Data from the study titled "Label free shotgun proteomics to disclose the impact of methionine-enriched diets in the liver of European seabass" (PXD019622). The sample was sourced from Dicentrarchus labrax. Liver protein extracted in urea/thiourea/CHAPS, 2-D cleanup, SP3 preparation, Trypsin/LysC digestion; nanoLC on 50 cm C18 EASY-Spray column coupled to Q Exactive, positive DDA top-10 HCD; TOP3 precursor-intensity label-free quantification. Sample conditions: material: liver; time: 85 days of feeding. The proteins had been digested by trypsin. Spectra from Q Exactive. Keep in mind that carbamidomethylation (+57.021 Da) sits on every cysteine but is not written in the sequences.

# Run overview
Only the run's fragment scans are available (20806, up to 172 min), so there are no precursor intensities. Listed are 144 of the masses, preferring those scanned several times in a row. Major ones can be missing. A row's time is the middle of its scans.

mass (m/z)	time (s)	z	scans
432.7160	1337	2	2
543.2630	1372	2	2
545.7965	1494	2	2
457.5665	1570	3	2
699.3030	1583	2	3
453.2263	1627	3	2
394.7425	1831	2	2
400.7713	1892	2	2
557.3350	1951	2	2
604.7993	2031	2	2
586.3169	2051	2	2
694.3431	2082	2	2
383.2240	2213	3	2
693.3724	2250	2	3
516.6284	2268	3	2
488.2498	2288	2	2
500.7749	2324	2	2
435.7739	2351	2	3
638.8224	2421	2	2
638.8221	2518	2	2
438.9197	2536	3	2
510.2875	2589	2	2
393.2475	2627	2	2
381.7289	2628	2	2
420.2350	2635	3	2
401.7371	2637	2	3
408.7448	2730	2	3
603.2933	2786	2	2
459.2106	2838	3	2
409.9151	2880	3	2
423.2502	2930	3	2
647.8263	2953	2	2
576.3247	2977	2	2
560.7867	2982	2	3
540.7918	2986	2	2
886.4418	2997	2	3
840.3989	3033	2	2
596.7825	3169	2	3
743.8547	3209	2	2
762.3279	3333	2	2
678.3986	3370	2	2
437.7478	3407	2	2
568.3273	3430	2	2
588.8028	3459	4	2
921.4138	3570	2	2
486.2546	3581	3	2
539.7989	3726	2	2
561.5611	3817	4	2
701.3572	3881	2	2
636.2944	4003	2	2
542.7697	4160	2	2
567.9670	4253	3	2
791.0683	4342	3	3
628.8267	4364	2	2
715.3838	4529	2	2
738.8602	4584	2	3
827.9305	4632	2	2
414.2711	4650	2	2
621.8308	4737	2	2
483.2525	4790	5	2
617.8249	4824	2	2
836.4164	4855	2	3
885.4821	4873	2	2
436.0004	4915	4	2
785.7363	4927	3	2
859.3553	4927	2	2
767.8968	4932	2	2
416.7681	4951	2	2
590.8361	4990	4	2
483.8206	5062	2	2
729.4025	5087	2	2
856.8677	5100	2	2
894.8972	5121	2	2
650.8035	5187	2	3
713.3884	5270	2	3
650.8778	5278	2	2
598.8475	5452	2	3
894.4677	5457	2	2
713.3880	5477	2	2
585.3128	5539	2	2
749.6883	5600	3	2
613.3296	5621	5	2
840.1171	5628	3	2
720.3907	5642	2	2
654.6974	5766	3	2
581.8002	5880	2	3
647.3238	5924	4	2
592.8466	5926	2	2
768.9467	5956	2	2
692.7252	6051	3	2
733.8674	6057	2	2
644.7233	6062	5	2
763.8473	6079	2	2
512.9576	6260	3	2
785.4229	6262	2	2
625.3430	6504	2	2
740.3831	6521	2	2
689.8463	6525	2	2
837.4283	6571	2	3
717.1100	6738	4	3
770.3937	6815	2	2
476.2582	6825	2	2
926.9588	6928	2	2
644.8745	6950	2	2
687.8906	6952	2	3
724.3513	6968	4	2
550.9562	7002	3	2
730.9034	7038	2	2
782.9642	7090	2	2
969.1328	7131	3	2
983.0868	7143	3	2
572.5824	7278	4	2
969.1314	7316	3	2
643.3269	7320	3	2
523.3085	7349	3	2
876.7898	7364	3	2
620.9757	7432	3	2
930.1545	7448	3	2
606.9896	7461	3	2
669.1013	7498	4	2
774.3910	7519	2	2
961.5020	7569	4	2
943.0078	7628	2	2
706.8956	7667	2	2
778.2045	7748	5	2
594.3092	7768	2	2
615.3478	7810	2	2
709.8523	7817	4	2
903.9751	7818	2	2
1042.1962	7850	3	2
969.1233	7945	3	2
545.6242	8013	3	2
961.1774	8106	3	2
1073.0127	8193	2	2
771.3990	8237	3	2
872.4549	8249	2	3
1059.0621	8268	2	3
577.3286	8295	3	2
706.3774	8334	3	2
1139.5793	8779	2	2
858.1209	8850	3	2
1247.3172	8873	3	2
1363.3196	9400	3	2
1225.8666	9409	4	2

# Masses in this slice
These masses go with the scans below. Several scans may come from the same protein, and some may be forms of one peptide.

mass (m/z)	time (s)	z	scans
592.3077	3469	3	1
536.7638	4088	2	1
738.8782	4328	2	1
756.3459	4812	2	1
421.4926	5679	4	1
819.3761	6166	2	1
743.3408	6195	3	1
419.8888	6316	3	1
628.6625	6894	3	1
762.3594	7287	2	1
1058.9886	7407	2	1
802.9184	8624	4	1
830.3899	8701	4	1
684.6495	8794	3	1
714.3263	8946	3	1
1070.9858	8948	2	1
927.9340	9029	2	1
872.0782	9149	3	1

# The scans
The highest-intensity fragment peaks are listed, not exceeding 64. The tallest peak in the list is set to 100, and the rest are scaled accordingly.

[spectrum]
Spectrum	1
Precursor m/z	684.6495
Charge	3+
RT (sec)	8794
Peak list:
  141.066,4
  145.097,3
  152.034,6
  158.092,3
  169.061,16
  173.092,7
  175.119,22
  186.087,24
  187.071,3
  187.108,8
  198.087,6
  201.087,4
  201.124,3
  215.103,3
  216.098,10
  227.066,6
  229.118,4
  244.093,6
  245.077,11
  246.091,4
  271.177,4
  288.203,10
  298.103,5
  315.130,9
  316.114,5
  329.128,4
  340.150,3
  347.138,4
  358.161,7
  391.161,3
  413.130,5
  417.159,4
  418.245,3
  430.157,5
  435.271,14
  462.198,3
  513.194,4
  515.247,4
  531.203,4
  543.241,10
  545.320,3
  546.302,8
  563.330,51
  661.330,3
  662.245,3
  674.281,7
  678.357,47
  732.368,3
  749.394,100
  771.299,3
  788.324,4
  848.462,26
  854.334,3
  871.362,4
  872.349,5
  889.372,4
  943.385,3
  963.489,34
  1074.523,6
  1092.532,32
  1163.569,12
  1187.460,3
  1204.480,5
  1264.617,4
Peak annotations: y1 +R at 175.119 | y2 +L at 288.203 | y3 +F at 435.271 | y4 +Q at 563.330 | y5 +D at 678.357 | y6 +A at 749.394 | y7 +V at 848.462 | y8 +D at 963.489 | y9 +E at 1092.532 | y10 +A at 1163.569 | y11 +T at 1264.617 | b2 +GQ at 186.087 | b3 +E at 315.130 | b4 +D at 430.157 | b5 +L at 543.241 | b6 +M at 674.281 | b7 +N at 788.324 | b8 +T at 889.372 | b11 +AED at 1204.480 | y2-NH3 at 271.177 | y3-NH3 at 418.245 | y4-H2O at 545.320 | y4-NH3 at 546.302 | y5-NH3 at 661.330 | y6-NH3 at 732.368 | y9-H2O at 1074.523 | b2-NH3 at 169.061 | b3-NH3 at 298.103 | b4-NH3 at 413.130 | b7-NH3 at 771.299 | b8-H2O at 871.362 | b8-NH3 at 872.349 | b9-NH3 at 943.385 | b11-NH3 at 1187.460 | a2 at 158.092 | a5 at 515.247 | internal TA-CO at 145.097 | internal TA at 173.092 | internal AD at 187.071 | internal DV-CO at 187.108 | internal NT-H2O at 198.087 | internal AE at 201.087 | internal DL-CO at 201.124 | internal DV at 215.103 | internal NT at 216.098 | internal ED-H2O at 227.066 | internal DL at 229.118 | internal DQ at 244.093 | internal ED at 245.077 | internal MN at 246.091 | internal AED at 316.114 | internal MNT-H2O at 329.128 | internal EDL-H2O at 340.150 | internal MNT at 347.138 | internal EDL at 358.161 | internal DQF at 391.161 | internal TAED at 417.159 | internal ADQF at 462.198
Proposed sequence: GQEDLMNTAEDVADQFLR
Match confidence: 99%
Alternative assignments: -

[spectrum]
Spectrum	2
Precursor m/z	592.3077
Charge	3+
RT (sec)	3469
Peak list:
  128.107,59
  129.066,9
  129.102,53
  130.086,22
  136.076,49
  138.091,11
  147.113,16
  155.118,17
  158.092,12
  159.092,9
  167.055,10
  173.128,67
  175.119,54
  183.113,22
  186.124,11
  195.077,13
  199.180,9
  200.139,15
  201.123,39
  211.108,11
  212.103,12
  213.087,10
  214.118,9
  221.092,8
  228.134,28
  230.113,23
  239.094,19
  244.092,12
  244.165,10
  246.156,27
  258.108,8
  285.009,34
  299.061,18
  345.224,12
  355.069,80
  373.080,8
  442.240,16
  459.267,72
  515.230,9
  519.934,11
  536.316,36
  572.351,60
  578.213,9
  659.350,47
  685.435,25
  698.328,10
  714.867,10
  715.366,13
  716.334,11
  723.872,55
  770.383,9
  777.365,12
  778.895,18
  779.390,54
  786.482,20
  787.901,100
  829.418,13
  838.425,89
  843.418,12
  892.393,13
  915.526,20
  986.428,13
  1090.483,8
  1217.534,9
Peak annotations: y1 +R at 175.119 | y2 +A at 246.156 | y3 +V at 345.224 | y4 +N at 459.267 | y5 +I at 572.351 | y6 +L at 685.435 | y7 +T at 786.482 | y8 +E at 915.526 | y9++ +R at 536.316 | y11++ +MD at 659.350 | y12++ +E at 723.872 | y13++ +Q at 787.901 | y14++ +T at 838.425 | b2 +VT at 201.123 | b9 at 1090.483 | y1-NH3 at 158.092 | y4-NH3 at 442.240 | y12-H2O++ at 714.867 | y13-H2O++ at 778.895 | y13-NH3++ at 779.390 | y14-H2O++ at 829.418 | b2-H2O at 183.113 | a2 at 173.128 | internal NV-CO at 186.124 | internal IN-CO at 200.139 | internal TQ-H2O at 212.103 | internal NV at 214.118 | internal IN at 228.134 | internal TQ at 230.113 | internal QE at 258.108 | y12-H2O++ 13C at 715.366
Proposed sequence: VTQEMDRETLINVAR
Match confidence: 99%
Alternative assignments: -

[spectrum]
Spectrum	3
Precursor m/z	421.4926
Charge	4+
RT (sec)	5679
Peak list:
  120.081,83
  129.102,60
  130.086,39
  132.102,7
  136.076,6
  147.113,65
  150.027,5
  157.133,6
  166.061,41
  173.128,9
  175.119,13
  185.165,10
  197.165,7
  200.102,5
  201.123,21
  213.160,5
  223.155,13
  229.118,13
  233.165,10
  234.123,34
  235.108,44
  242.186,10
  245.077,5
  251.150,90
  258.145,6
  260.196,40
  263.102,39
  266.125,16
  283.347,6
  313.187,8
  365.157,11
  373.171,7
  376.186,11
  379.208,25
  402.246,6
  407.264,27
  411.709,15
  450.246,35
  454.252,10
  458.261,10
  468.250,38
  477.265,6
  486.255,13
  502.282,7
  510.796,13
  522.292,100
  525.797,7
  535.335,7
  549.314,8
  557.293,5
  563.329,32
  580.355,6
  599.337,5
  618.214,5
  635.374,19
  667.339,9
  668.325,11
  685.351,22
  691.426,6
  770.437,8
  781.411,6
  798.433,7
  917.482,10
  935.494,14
Peak annotations: y1 +K at 147.113 | y2 +I at 260.196 | y3 +F at 407.264 | y4 +D at 522.292 | y5 +L at 635.374 | b2 +IH at 251.150 | b3 +Q at 379.208 | b4 +A at 450.246 | b5 +L at 563.329 | b6 +K at 691.426 | b8 +ED at 935.494 | b8++ at 468.250 | y1-H2O at 129.102 | y1-NH3 at 130.086 | y2-H2O at 242.186 | b8-H2O at 917.482 | a2 at 223.155 | a5 at 535.335 | internal QA at 200.102 | internal DI-CO at 201.123 | internal DI at 229.118 | internal DF-CO at 235.108 | internal ED at 245.077 | internal KE at 258.145 | internal DF at 263.102 | internal HQ at 266.125 | internal QAL at 313.187 | internal KED at 373.171 | internal LDF at 376.186 | internal LKED at 486.255 | immonium F at 120.081
Proposed sequence: IHQALKEDILDFIK
Match confidence: 99%
Alternative assignments: -

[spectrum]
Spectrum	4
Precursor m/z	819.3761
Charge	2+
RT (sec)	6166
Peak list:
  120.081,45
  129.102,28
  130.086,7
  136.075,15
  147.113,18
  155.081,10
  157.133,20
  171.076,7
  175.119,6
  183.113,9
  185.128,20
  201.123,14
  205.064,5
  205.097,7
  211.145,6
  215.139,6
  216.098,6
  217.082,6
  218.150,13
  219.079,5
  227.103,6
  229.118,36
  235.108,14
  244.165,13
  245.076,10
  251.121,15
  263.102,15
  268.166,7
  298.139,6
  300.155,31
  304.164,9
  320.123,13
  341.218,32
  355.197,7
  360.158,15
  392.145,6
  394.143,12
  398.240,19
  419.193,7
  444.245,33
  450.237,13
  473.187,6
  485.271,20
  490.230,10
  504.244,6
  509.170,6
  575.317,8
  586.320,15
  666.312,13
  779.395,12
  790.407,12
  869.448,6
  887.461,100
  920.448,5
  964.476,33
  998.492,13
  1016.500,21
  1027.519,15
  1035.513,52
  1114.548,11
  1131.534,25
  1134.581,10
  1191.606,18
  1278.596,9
Peak annotations: y1 +K at 147.113 | y2 +P at 244.165 | y3 +P at 341.218 | y4 +G at 398.240 | y5 +S at 485.271 | y6 +T at 586.320 | y8 +GF at 790.407 | y9 +P at 887.461 | y10 +E at 1016.500 | y11 +D at 1131.534 | y12 +F at 1278.596 | b2 +LD at 229.118 | b3 +M at 360.158 | y1-H2O at 129.102 | y1-NH3 at 130.086 | y9-H2O at 869.448 | y10-H2O at 998.492 | a2 at 201.123 | internal PG at 155.081 | internal GF at 205.097 | internal DE-CO at 217.082 | internal EP at 227.103 | internal FD-CO at 235.108 | internal DE at 245.076 | internal FD at 263.102 | internal FDE at 392.145 | internal DMF at 394.143 | internal PGFTS at 490.230 | internal DMFD at 509.170 | immonium F at 120.081
Proposed sequence: LDMFDEPGFTSGPPK
Match confidence: 99%
Alternative assignments: -
Looks chimeric with: LADFGVAGQLTDTMAK/2 at m/z 819.42, with b2 at 185.128 | y2 at 218.150 | b3 at 300.155 | y4 at 450.237 | b5 at 504.244 | y6 at 666.312 | y7 at 779.395 | y9 at 964.476 | y10 at 1035.513 | y11 at 1134.581 | y12 at 1191.606

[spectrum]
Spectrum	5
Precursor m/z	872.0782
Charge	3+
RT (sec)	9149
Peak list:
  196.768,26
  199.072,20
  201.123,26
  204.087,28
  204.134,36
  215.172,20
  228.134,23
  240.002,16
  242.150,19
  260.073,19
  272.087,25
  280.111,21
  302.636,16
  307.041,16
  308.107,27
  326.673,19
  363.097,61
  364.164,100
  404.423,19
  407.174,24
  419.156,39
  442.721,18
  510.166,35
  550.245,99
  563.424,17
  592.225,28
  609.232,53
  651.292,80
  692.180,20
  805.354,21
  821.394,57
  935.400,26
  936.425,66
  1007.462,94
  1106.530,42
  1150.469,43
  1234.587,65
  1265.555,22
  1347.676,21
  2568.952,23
Peak annotations: y2 +GK at 204.134 | y3 +C at 364.164 | y4 +W at 550.245 | y5 +T at 651.292 | y7 +GL at 821.394 | y8 +D at 936.425 | y9 +A at 1007.462 | y10 +V at 1106.530 | y12 +GA at 1234.587 | y13 +L at 1347.676 | b3 +SDC at 363.097 | b4 +F at 510.166 | b5 +V at 609.232 | b7-H2O at 805.354 | b10-H2O at 1150.469 | internal VT at 201.123 | internal GAV at 228.134 | internal LGA at 242.150 | internal CF-CO at 280.111 | internal CF at 308.107 | internal CFV at 407.174
Proposed sequence: SDCFVTLEDTVLGAVADGLTWCGK
Match confidence: 99%
Alternative assignments: -

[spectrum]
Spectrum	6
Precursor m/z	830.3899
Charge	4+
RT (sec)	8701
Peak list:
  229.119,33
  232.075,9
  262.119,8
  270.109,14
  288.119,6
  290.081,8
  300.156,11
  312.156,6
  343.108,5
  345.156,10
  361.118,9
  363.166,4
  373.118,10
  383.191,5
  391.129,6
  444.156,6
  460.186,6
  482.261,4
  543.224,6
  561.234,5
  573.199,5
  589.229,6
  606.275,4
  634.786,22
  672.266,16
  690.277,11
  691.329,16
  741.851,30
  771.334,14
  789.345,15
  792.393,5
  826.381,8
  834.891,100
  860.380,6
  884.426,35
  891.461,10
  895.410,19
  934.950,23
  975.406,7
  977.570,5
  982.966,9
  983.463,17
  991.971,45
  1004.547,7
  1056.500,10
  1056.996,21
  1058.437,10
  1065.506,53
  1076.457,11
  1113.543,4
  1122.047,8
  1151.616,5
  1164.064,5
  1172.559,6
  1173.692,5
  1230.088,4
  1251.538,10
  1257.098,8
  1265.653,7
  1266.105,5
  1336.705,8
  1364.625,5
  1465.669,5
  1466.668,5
Peak annotations: y7 at 895.410 | y9++ +CR at 606.275 | y10++ +G at 634.786 | y11++ +L at 691.329 | y12++ +T at 741.851 | y13++ +W at 834.891 | y14++ +V at 884.426 | y15++ +T at 934.950 | y16++ +N at 991.971 | y17++ +F at 1065.506 | y18++ +L at 1122.047 | y20++ +DT at 1230.088 | b2 +VE at 229.119 | b3 +A at 300.156 | b4 +C at 460.186 | b5 +E at 589.229 | b6 +T at 690.277 | b7 +V at 789.345 | b8 +A at 860.380 | b9 +D at 975.406 | b10 +T at 1076.457 | y10-NH3 at 1251.538 | y11-NH3 at 1364.625 | y12-NH3 at 1465.669 | y13-NH3++ at 826.381 | y16-H2O++ at 982.966 | y16-NH3++ at 983.463 | y17-H2O++ at 1056.500 | y17-NH3++ at 1056.996 | y18-NH3++ at 1113.543 | y19-NH3++ at 1164.064 | y21-NH3++ at 1257.098 | b6-H2O at 672.266 | b7-H2O at 771.334 | a5 at 561.234 | internal AC at 232.075 | internal FN at 262.119 | internal ADT-H2O at 270.109 | internal ADT at 288.119 | internal CE at 290.081 | internal EAC-H2O at 343.108 | internal FNT-H2O at 345.156 | internal EAC at 361.118 | internal FNT at 363.166 | internal CET-H2O at 373.118 | internal CET at 391.129 | y12-NH3 13C at 1466.668
Proposed sequence: VEACETVADTLFNTVWTLGCRPYMNSQR
Match confidence: 99%
Alternative assignments: -

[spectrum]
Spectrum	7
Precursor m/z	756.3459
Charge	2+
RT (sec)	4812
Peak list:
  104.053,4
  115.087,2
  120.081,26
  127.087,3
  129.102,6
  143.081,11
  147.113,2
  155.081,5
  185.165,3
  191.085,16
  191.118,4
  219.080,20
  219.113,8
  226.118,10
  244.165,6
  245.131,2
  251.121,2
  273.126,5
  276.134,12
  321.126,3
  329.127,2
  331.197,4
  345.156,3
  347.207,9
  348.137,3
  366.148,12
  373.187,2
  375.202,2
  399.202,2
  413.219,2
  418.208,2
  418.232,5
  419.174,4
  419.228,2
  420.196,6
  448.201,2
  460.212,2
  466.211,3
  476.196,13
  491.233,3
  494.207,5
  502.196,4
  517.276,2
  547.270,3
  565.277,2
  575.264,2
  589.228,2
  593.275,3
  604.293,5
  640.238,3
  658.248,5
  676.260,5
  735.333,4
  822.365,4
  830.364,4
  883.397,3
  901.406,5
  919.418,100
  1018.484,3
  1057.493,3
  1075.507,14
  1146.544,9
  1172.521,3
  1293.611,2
Peak annotations: y1 +K at 147.113 | y2 +P at 244.165 | y3 +S at 331.197 | y4 +S at 418.232 | y5 +E at 547.270 | y6 +G at 604.293 | y7 +M at 735.333 | y8 +S at 822.365 | y9 +P at 919.418 | y9++ at 460.212 | y10 +V at 1018.484 | y11 +G at 1075.507 | y12 +A at 1146.544 | y13 +F at 1293.611 | b2 +SM at 219.080 | b3 +F at 366.148 | b5 +AG at 494.207 | b6 +V at 593.275 | y1-H2O at 129.102 | y9-H2O at 901.406 | y11-H2O at 1057.493 | b3-H2O at 348.137 | b4-H2O at 419.174 | b5-H2O at 476.196 | b6-H2O at 575.264 | a2 at 191.085 | a5 at 466.211 | a6 at 565.277 | internal FA-CO at 191.118 | internal FA at 219.113 | internal FAG at 276.134 | internal FAGV at 375.202 | internal PSMGE at 502.196 | internal PSMGES at 589.228 | immonium M at 104.053 | immonium F at 120.081
Proposed sequence: SMFAGVPSMGESSPK
Match confidence: 99%
Alternative assignments: -

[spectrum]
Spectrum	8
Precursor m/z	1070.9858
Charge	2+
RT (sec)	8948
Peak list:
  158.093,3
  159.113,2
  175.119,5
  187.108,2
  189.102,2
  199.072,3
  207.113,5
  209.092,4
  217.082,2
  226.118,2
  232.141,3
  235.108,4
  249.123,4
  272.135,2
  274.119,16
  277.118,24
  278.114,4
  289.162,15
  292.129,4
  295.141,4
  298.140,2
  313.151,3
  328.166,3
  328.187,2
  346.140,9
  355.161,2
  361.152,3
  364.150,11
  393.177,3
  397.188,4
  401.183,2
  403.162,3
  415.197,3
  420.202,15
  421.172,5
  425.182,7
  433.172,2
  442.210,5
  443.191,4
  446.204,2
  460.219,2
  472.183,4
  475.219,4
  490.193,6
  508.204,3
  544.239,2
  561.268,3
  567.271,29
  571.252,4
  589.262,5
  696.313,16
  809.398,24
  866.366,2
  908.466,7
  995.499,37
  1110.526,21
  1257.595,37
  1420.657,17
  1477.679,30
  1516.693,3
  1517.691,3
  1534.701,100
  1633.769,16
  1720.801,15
Peak annotations: y1 +R at 175.119 | y2 +G at 232.141 | y3 +G at 289.162 | y4 +M at 420.202 | y5 +F at 567.271 | y6 +E at 696.313 | y7 +L at 809.398 | y8 +V at 908.466 | y9 +S at 995.499 | y10 +D at 1110.526 | y11 +F at 1257.595 | y12 +Y at 1420.657 | y13 +G at 1477.679 | y14 +G at 1534.701 | y15 +V at 1633.769 | y16 +S at 1720.801 | b3 +GSF at 292.129 | b4 +E at 421.172 | b5 +S at 508.204 | y1-NH3 at 158.093 | y3-NH3 at 272.135 | y14-H2O at 1516.693 | b3-H2O at 274.119 | b4-H2O at 403.162 | b5-H2O at 490.193 | b6-H2O at 589.262 | b9-H2O at 866.366 | a4 at 393.177 | internal SV-CO at 159.113 | internal SV at 187.108 | internal ES-H2O at 199.072 | internal SF-CO at 207.113 | internal ES at 217.082 | internal SF at 235.108 | internal FE-CO at 249.123 | internal FE at 277.118 | internal GGY at 278.114 | internal SFE-H2O at 346.140 | internal SFE at 364.150 | internal GGYF at 425.182 | y14-H2O 13C at 1517.691
Proposed sequence: GSFESVGGYFDSVLEFMGGR
Match confidence: 99%
Alternative assignments: -

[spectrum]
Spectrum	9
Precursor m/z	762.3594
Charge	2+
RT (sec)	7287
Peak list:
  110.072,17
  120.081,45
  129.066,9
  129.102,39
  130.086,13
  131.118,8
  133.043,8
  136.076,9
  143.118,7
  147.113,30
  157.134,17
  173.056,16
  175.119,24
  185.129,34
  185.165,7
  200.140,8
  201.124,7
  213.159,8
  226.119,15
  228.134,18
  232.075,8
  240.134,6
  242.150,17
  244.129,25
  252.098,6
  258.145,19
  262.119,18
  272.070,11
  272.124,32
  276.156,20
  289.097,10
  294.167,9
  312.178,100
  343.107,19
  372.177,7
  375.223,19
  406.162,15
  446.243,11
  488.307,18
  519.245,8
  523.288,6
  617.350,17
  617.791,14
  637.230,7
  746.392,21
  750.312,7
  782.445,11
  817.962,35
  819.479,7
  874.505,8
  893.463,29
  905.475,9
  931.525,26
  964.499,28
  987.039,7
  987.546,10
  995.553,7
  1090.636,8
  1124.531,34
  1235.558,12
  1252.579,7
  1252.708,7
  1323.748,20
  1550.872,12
Peak annotations: y1 +K at 147.113 | y2 +E at 276.156 | y3 +V at 375.223 | y4 +L at 488.307 | y5 +E at 617.350 | y6 +E at 746.392 | y7 +F at 893.463 | y8 +A at 964.499 | y9 +C at 1124.531 | y10 +Q at 1252.579 | b2 +DG at 173.056 | b3 +V at 272.124 | y1-H2O at 129.102 | y1-NH3 at 130.086 | y2-H2O at 258.145 | y10-NH3 at 1235.558 | y10-H2O++ at 617.791 | a3 at 244.129 | internal EEL at 372.177 | internal FEE at 406.162 | internal FEEL at 519.245 | immonium F at 120.081 | immonium C(cam) at 133.043
Proposed sequence: DGVQCAFEELVEK
Match confidence: 99%
Alternative assignments: -

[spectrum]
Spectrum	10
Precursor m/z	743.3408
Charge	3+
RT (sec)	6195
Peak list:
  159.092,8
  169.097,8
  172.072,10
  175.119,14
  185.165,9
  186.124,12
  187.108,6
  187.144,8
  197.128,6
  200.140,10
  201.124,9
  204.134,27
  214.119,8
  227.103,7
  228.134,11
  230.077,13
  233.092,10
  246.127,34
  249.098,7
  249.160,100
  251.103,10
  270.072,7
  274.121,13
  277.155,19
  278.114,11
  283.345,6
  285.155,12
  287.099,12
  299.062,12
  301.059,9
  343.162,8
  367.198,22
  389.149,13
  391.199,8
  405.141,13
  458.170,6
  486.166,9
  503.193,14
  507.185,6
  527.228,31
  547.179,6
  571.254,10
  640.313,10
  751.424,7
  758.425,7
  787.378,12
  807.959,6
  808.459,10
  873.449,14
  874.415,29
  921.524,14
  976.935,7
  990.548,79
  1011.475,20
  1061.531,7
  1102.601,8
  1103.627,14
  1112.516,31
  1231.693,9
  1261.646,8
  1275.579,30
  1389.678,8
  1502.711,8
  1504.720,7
Peak annotations: y2 +GK at 204.134 | y3 +Y at 367.198 | y4 +C at 527.228 | y5 +L at 640.313 | y6 +F at 787.378 | y7 +S at 874.415 | y8 +H at 1011.475 | y9 +T at 1112.516 | y10 +Y at 1275.579 | y12 +NL at 1502.711 | b2 +LY at 277.155 | y2-H2O at 186.124 | y2-NH3 at 187.108 | a2 at 249.160 | internal GND at 287.099 | internal YNL at 391.199 | internal NDYN at 507.185
Proposed sequence: LYGNDYNLYTHSFLCYGK
Match confidence: 99%
Alternative assignments: -

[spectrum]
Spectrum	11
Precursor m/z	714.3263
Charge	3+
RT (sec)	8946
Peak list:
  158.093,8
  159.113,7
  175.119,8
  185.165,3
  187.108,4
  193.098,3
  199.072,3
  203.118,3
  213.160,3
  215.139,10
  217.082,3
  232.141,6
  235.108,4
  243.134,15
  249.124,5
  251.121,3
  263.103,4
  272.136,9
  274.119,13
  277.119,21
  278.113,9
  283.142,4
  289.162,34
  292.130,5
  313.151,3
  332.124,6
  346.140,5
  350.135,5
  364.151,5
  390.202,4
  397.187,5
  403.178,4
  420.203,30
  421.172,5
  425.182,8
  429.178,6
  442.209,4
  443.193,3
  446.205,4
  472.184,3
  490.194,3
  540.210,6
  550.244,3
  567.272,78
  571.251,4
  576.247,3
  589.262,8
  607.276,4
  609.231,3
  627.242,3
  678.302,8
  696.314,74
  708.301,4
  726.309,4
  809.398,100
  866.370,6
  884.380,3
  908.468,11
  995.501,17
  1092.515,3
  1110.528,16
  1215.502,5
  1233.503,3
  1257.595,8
Same neutral mass as scan 8, in a different charge state and at about the same time. Recurring here: scan 8's y4, y5, y6, y7, y8, y9, y10 and y11.
Peak annotations: y1 +R at 175.119 | y2 +G at 232.141 | y3 +G at 289.162 | y4 +M at 420.203 | y5 +F at 567.272 | y6 +E at 696.314 | y7 +L at 809.398 | y8 +V at 908.468 | y9 +S at 995.501 | y10 +D at 1110.528 | y11 +F at 1257.595 | b3 +GSF at 292.130 | b4 +E at 421.172 | b6 +SV at 607.276 | b9 +GGY at 884.380 | b12 +FDS at 1233.503 | y1-NH3 at 158.093 | y3-NH3 at 272.136 | y4-NH3 at 403.178 | y5-NH3 at 550.244 | y6-H2O at 678.302 | y10-H2O at 1092.515 | b3-H2O at 274.119 | b5-H2O at 490.194 | b6-H2O at 589.262 | b9-H2O at 866.370 | b12-H2O at 1215.502 | internal SV-CO at 159.113 | internal VL-CO at 185.165 | internal SV at 187.108 | internal ES-H2O at 199.072 | internal VL at 213.160 | internal LE-CO at 215.139 | internal ES at 217.082 | internal SF at 235.108 | internal LE at 243.134 | internal FE-CO at 249.124 | internal FD at 263.103 | internal FE at 277.119 | internal GGY at 278.113 | internal FDS-H2O at 332.124 | internal SFE-H2O at 346.140 | internal FDS at 350.135 | internal SFE at 364.151 | internal LEF at 390.202 | internal GGYF at 425.182
Proposed sequence: GSFESVGGYFDSVLEFMGGR
Match confidence: 99%
Alternative assignments: -

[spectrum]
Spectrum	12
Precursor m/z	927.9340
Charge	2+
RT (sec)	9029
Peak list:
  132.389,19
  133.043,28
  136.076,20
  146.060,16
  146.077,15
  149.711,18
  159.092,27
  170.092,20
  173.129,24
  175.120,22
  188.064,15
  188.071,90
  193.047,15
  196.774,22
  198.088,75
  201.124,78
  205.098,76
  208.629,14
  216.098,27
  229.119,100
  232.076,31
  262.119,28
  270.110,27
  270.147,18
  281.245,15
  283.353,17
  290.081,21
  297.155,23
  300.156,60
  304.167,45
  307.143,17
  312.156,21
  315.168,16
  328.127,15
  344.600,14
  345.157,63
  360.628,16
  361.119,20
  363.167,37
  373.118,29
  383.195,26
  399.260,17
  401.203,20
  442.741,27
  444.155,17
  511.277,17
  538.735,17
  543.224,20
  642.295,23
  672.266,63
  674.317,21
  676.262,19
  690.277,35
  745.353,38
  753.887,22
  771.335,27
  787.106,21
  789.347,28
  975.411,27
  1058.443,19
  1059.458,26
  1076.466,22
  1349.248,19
Against scan 6, this peptide measures about 1463.68 Da lighter. Shared peaks include that scan's b2, b3, b6, b7, b9 and b10.
Peak annotations: y1 +W at 205.098 | y2 +V at 304.167 | b2 +VE at 229.119 | b3 +A at 300.156 | b6 +CET at 690.277 | b7 +V at 789.347 | b9 +AD at 975.411 | b10 +T at 1076.466 | b6-H2O at 672.266 | b7-H2O at 771.335 | b10-H2O at 1058.443 | a2 at 201.124 | internal NTV-H2O at 297.155 | internal NTV at 315.168 | internal FNT-H2O at 345.157 | internal EAC at 361.119 | internal FNT at 363.167 | internal ETVA at 401.203 | immonium C(cam) at 133.043 | immonium W at 159.092
Proposed sequence: VEACETVADTLFNTVW
Match confidence: 99%
Alternative assignments: -

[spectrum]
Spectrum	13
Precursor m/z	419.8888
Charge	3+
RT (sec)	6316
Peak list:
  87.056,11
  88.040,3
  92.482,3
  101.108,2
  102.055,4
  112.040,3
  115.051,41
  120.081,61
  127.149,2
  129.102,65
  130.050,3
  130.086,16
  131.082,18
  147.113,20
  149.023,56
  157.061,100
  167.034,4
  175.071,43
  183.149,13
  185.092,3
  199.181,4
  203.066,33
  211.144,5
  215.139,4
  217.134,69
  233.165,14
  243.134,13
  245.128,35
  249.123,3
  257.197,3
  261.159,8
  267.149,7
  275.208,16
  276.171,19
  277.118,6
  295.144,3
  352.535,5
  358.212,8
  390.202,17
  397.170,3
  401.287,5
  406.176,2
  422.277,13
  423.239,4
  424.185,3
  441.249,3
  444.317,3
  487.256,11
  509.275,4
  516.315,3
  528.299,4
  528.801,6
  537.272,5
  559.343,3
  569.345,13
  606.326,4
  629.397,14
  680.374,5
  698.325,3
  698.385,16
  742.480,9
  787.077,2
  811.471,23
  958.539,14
Peak annotations: y1 +K at 147.113 | y2 +K at 275.208 | y3 +F at 422.277 | y4 +F at 569.345 | y5 +E at 698.385 | y6 +L at 811.471 | y7 +F at 958.539 | y8++ +P at 528.299 | y8+++ at 352.535 | b2 +SD at 203.066 | y1-H2O at 129.102 | y1-NH3 at 130.086 | y2-H2O at 257.197 | y5-H2O at 680.374 | a2 at 175.071 | internal PFL at 358.212 | internal FLE at 390.202 | internal EFF-H2O at 406.176 | internal FFK at 423.239 | internal EFF at 424.185 | internal PFLE at 487.256 | internal FLEF at 537.272 | immonium D at 88.040 | immonium K at 101.108 | immonium E at 102.055 | immonium F at 120.081
Proposed sequence: SDPFLEFFKK
Match confidence: 99%
Alternative assignments: -

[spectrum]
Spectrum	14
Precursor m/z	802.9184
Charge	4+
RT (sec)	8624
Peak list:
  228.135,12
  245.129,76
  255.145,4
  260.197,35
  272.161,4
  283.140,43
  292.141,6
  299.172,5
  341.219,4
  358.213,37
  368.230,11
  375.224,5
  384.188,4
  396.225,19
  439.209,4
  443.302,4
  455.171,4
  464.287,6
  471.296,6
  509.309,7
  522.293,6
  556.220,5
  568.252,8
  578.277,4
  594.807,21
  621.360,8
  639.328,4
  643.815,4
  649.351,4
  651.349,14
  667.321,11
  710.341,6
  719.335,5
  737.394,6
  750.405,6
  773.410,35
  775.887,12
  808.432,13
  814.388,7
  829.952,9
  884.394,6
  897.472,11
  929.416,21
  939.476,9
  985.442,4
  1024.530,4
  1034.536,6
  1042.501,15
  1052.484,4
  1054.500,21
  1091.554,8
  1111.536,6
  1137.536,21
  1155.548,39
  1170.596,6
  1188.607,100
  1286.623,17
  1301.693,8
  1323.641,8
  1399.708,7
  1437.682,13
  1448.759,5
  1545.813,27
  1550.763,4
Peak annotations: y2 +LK at 260.197 | y3 +D at 375.224 | y4 +F at 522.293 | y5 +V at 621.360 | y6 +E at 750.405 | y7 +F at 897.472 | y8 +H at 1034.536 | y9 +G at 1091.554 | y10 +P at 1188.607 | y10++ at 594.807 | y11 +L at 1301.693 | y11++ at 651.349 | y12 +F at 1448.759 | y13 +P at 1545.813 | y13++ at 773.410 | y14++ +I at 829.952 | b3 +GLT at 272.161 | b7 at 737.394 | b8 +A at 808.432 | b9 +M at 939.476 | b10 +D at 1054.500 | b11 +T at 1155.548 | b11++ at 578.277 | b13 +PA at 1323.641 | b14 +N at 1437.682 | b15 +I at 1550.763 | b15++ at 775.887 | y10-H2O at 1170.596 | b11-H2O at 1137.536 | b14-H2O++ at 710.341 | internal NL at 228.135 | internal PF at 245.129 | internal PAN at 283.140 | internal PGH at 292.141 | internal ANI at 299.172 | internal NII at 341.219 | internal IPF at 358.213 | internal TPAN at 384.188 | internal PANI at 396.225 | internal PGHF at 439.209 | internal HAMD at 455.171 | internal IIPF at 471.296 | internal PANII at 509.309 | internal PGHFE at 568.252 | internal PFLPGH at 649.351 | internal PGHFEV at 667.321
Proposed sequence: GLTNLTHAMDTPANIIPFLPGHFEVFDLK
Match confidence: 99%
Alternative assignments: -

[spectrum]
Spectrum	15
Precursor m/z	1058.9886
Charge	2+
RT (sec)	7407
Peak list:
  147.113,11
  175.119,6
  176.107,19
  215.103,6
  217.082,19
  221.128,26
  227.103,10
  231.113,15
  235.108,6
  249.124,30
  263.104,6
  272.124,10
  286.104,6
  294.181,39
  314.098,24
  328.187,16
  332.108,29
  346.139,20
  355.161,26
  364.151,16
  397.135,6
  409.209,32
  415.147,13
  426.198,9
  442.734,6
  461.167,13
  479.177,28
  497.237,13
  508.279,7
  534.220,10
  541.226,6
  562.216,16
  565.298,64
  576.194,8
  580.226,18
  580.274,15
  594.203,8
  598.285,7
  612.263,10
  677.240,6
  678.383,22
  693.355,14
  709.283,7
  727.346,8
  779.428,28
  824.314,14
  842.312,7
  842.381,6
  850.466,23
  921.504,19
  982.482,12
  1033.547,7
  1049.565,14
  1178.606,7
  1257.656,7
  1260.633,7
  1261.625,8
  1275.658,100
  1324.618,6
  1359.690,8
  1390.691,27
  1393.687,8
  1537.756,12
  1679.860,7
Peak annotations: y1 +K at 147.113 | y2 +F at 294.181 | y3 +D at 409.209 | y4 +V at 508.279 | y5 +G at 565.298 | y6 +I at 678.383 | y7 +T at 779.428 | y8 +A at 850.466 | y9 +A at 921.504 | y10 +Q at 1049.565 | y11 +E at 1178.606 | y12 +P at 1275.658 | y13 +D at 1390.691 | y14 +F at 1537.756 | b2 +FT at 249.124 | b3 +D at 364.151 | b4 +D at 479.177 | b5 +T at 580.226 | y12-H2O at 1257.656 | b2-H2O at 231.113 | b3-H2O at 346.139 | b4-H2O at 461.167 | b5-H2O at 562.216 | b6-H2O at 709.283 | b7-H2O at 824.314 | a2 at 221.128 | internal VD at 215.103 | internal TD at 217.082 | internal PE at 227.103 | internal FD-CO at 235.108 | internal FD at 263.104 | internal GVD at 272.124 | internal TDD-H2O at 314.098 | internal TDD at 332.108 | internal PEQ at 355.161 | internal PEQA at 426.198 | internal PEQAA at 497.237 | internal PEQAAT at 598.285
Proposed sequence: FTDDTFDPEQAATIGVDFK
Match confidence: 99%
Alternative assignments: -

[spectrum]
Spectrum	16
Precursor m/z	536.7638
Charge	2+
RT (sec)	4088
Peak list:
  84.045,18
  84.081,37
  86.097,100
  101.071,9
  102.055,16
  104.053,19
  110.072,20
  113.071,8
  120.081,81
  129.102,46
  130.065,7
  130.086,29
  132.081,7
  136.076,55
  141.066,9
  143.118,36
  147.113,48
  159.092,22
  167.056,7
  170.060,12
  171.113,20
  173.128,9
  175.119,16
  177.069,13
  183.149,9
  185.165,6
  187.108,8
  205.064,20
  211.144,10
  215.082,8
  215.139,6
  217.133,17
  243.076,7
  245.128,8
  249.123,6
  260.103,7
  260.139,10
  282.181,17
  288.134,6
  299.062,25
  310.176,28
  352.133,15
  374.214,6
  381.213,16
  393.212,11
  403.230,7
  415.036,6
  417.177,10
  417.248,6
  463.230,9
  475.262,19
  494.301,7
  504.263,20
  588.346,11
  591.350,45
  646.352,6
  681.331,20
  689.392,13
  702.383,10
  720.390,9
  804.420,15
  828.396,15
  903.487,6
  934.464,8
Peak annotations: y1 +K at 147.113 | y2 +Y at 310.176 | y3 +A at 381.213 | y4 +L at 494.301 | y5 +P at 591.350 | y6 +E at 720.390 | b2 +M[Oxidation]G at 205.064 | b3 +F at 352.133 | y1-H2O at 129.102 | y1-NH3 at 130.086 | y6-H2O at 702.383 | b2-CH4SO at 141.066 | b3-CH4SO at 288.134 | b4-CH4SO at 417.177 | a2 at 177.069 | precursor-CH4SO++ at 504.263 | internal PL-CO at 183.149 | internal PL at 211.144 | internal PLA at 282.181 | immonium E-H2O at 84.045 | immonium K-NH3 at 84.081 | immonium L/I at 86.097 | immonium E at 102.055 | immonium M at 104.053 | immonium F at 120.081 | immonium Y at 136.076
Proposed sequence: M[Oxidation]GFEPLAYK via the M+1 peak
Match confidence: 90%
Alternative assignments: FPFSYQGAR - 5%
The fragments do not clearly separate these candidates.
Looks chimeric with: GIVDTLTAQR/2 at m/z 537.30, with b2 at 171.113 | y1 at 175.119 | y3 at 374.214 | y4 at 475.262 | y5 at 588.346 | y6 at 689.392 | y7 at 804.420 | y8 at 903.487

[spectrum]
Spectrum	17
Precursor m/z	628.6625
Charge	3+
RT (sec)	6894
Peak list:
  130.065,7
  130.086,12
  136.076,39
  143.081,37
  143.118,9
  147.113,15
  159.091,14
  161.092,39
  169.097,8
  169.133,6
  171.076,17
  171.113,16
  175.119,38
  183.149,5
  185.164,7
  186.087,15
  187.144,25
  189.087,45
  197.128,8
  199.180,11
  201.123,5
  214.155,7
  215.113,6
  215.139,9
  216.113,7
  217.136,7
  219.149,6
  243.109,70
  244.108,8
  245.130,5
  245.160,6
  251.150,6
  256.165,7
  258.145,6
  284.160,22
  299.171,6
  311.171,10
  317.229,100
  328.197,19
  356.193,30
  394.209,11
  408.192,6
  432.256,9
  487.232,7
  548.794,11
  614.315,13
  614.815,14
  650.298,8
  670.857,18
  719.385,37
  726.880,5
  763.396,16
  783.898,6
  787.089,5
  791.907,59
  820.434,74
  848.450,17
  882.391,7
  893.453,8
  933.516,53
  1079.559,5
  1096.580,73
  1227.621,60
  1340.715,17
Peak annotations: none
Proposed sequence: none found

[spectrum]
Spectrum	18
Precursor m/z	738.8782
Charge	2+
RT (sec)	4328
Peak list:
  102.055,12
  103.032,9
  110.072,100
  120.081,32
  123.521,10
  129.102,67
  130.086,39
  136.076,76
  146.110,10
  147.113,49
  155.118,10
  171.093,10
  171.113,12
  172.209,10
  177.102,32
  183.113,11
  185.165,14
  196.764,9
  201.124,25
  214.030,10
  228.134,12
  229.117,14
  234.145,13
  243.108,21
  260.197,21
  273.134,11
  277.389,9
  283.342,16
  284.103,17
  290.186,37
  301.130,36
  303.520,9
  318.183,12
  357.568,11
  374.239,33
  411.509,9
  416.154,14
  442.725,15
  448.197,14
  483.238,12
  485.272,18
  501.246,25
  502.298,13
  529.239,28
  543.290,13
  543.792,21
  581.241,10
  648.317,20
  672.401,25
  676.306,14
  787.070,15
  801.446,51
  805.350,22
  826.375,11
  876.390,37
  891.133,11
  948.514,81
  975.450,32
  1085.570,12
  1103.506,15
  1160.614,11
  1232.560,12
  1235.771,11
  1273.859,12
Peak annotations: none
Proposed sequence: none found

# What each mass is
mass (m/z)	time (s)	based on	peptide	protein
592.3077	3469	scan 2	VTQEMDRETLINVAR	cct6a
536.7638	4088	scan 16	M[Oxidation]GFEPLAYK via the M+1 peak	hpda
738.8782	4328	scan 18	unassigned	-
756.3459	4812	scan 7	SMFAGVPSMGESSPK	surf4
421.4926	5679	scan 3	IHQALKEDILDFIK	Cullin-5 (A0A8P4KDP9)
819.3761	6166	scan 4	LDMFDEPGFTSGPPK	arfgap2
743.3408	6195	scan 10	LYGNDYNLYTHSFLCYGK	entpd1
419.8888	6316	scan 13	SDPFLEFFKK	CPNE1
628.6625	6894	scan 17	unassigned	-
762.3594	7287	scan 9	DGVQCAFEELVEK	RAB18
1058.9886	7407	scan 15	FTDDTFDPEQAATIGVDFK	RAB18
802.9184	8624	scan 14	GLTNLTHAMDTPANIIPFLPGHFEVFDLK	asns
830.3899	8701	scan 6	VEACETVADTLFNTVWTLGCRPYMNSQR	PLA2G12B
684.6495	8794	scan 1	GQEDLMNTAEDVADQFLR	surf4
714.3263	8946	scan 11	GSFESVGGYFDSVLEFMGGR	PLA2G12B
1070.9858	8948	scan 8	GSFESVGGYFDSVLEFMGGR	PLA2G12B
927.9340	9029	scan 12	VEACETVADTLFNTVW	PLA2G12B
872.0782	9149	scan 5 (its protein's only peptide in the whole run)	SDCFVTLEDTVLGAVADGLTWCGK	ADP-ribosyl cyclase/cyclic ADP-ribose hydrolase (A0A8P4GLJ4) (rests on one peptide)

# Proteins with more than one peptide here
- Scans 1 and 7: 2 peptides of Surfeit locus protein 4 (surf4, A0A8C4DFE1). These scans cover residues 2-19 and 140-154 of its 269 residues.
- Scans 6, 8, 11 and 12: 3 peptides of Group XIIB secretory phospholipase A2-like protein (PLA2G12B, A0A172EAM2). These scans cover residues 59-78 and 172-199 of its 212 residues.
- Scans 9 and 15: 2 peptides of small monomeric GTPase (RAB18, E6ZI64). These scans cover residues 28-46 and 156-168 of its 204 residues.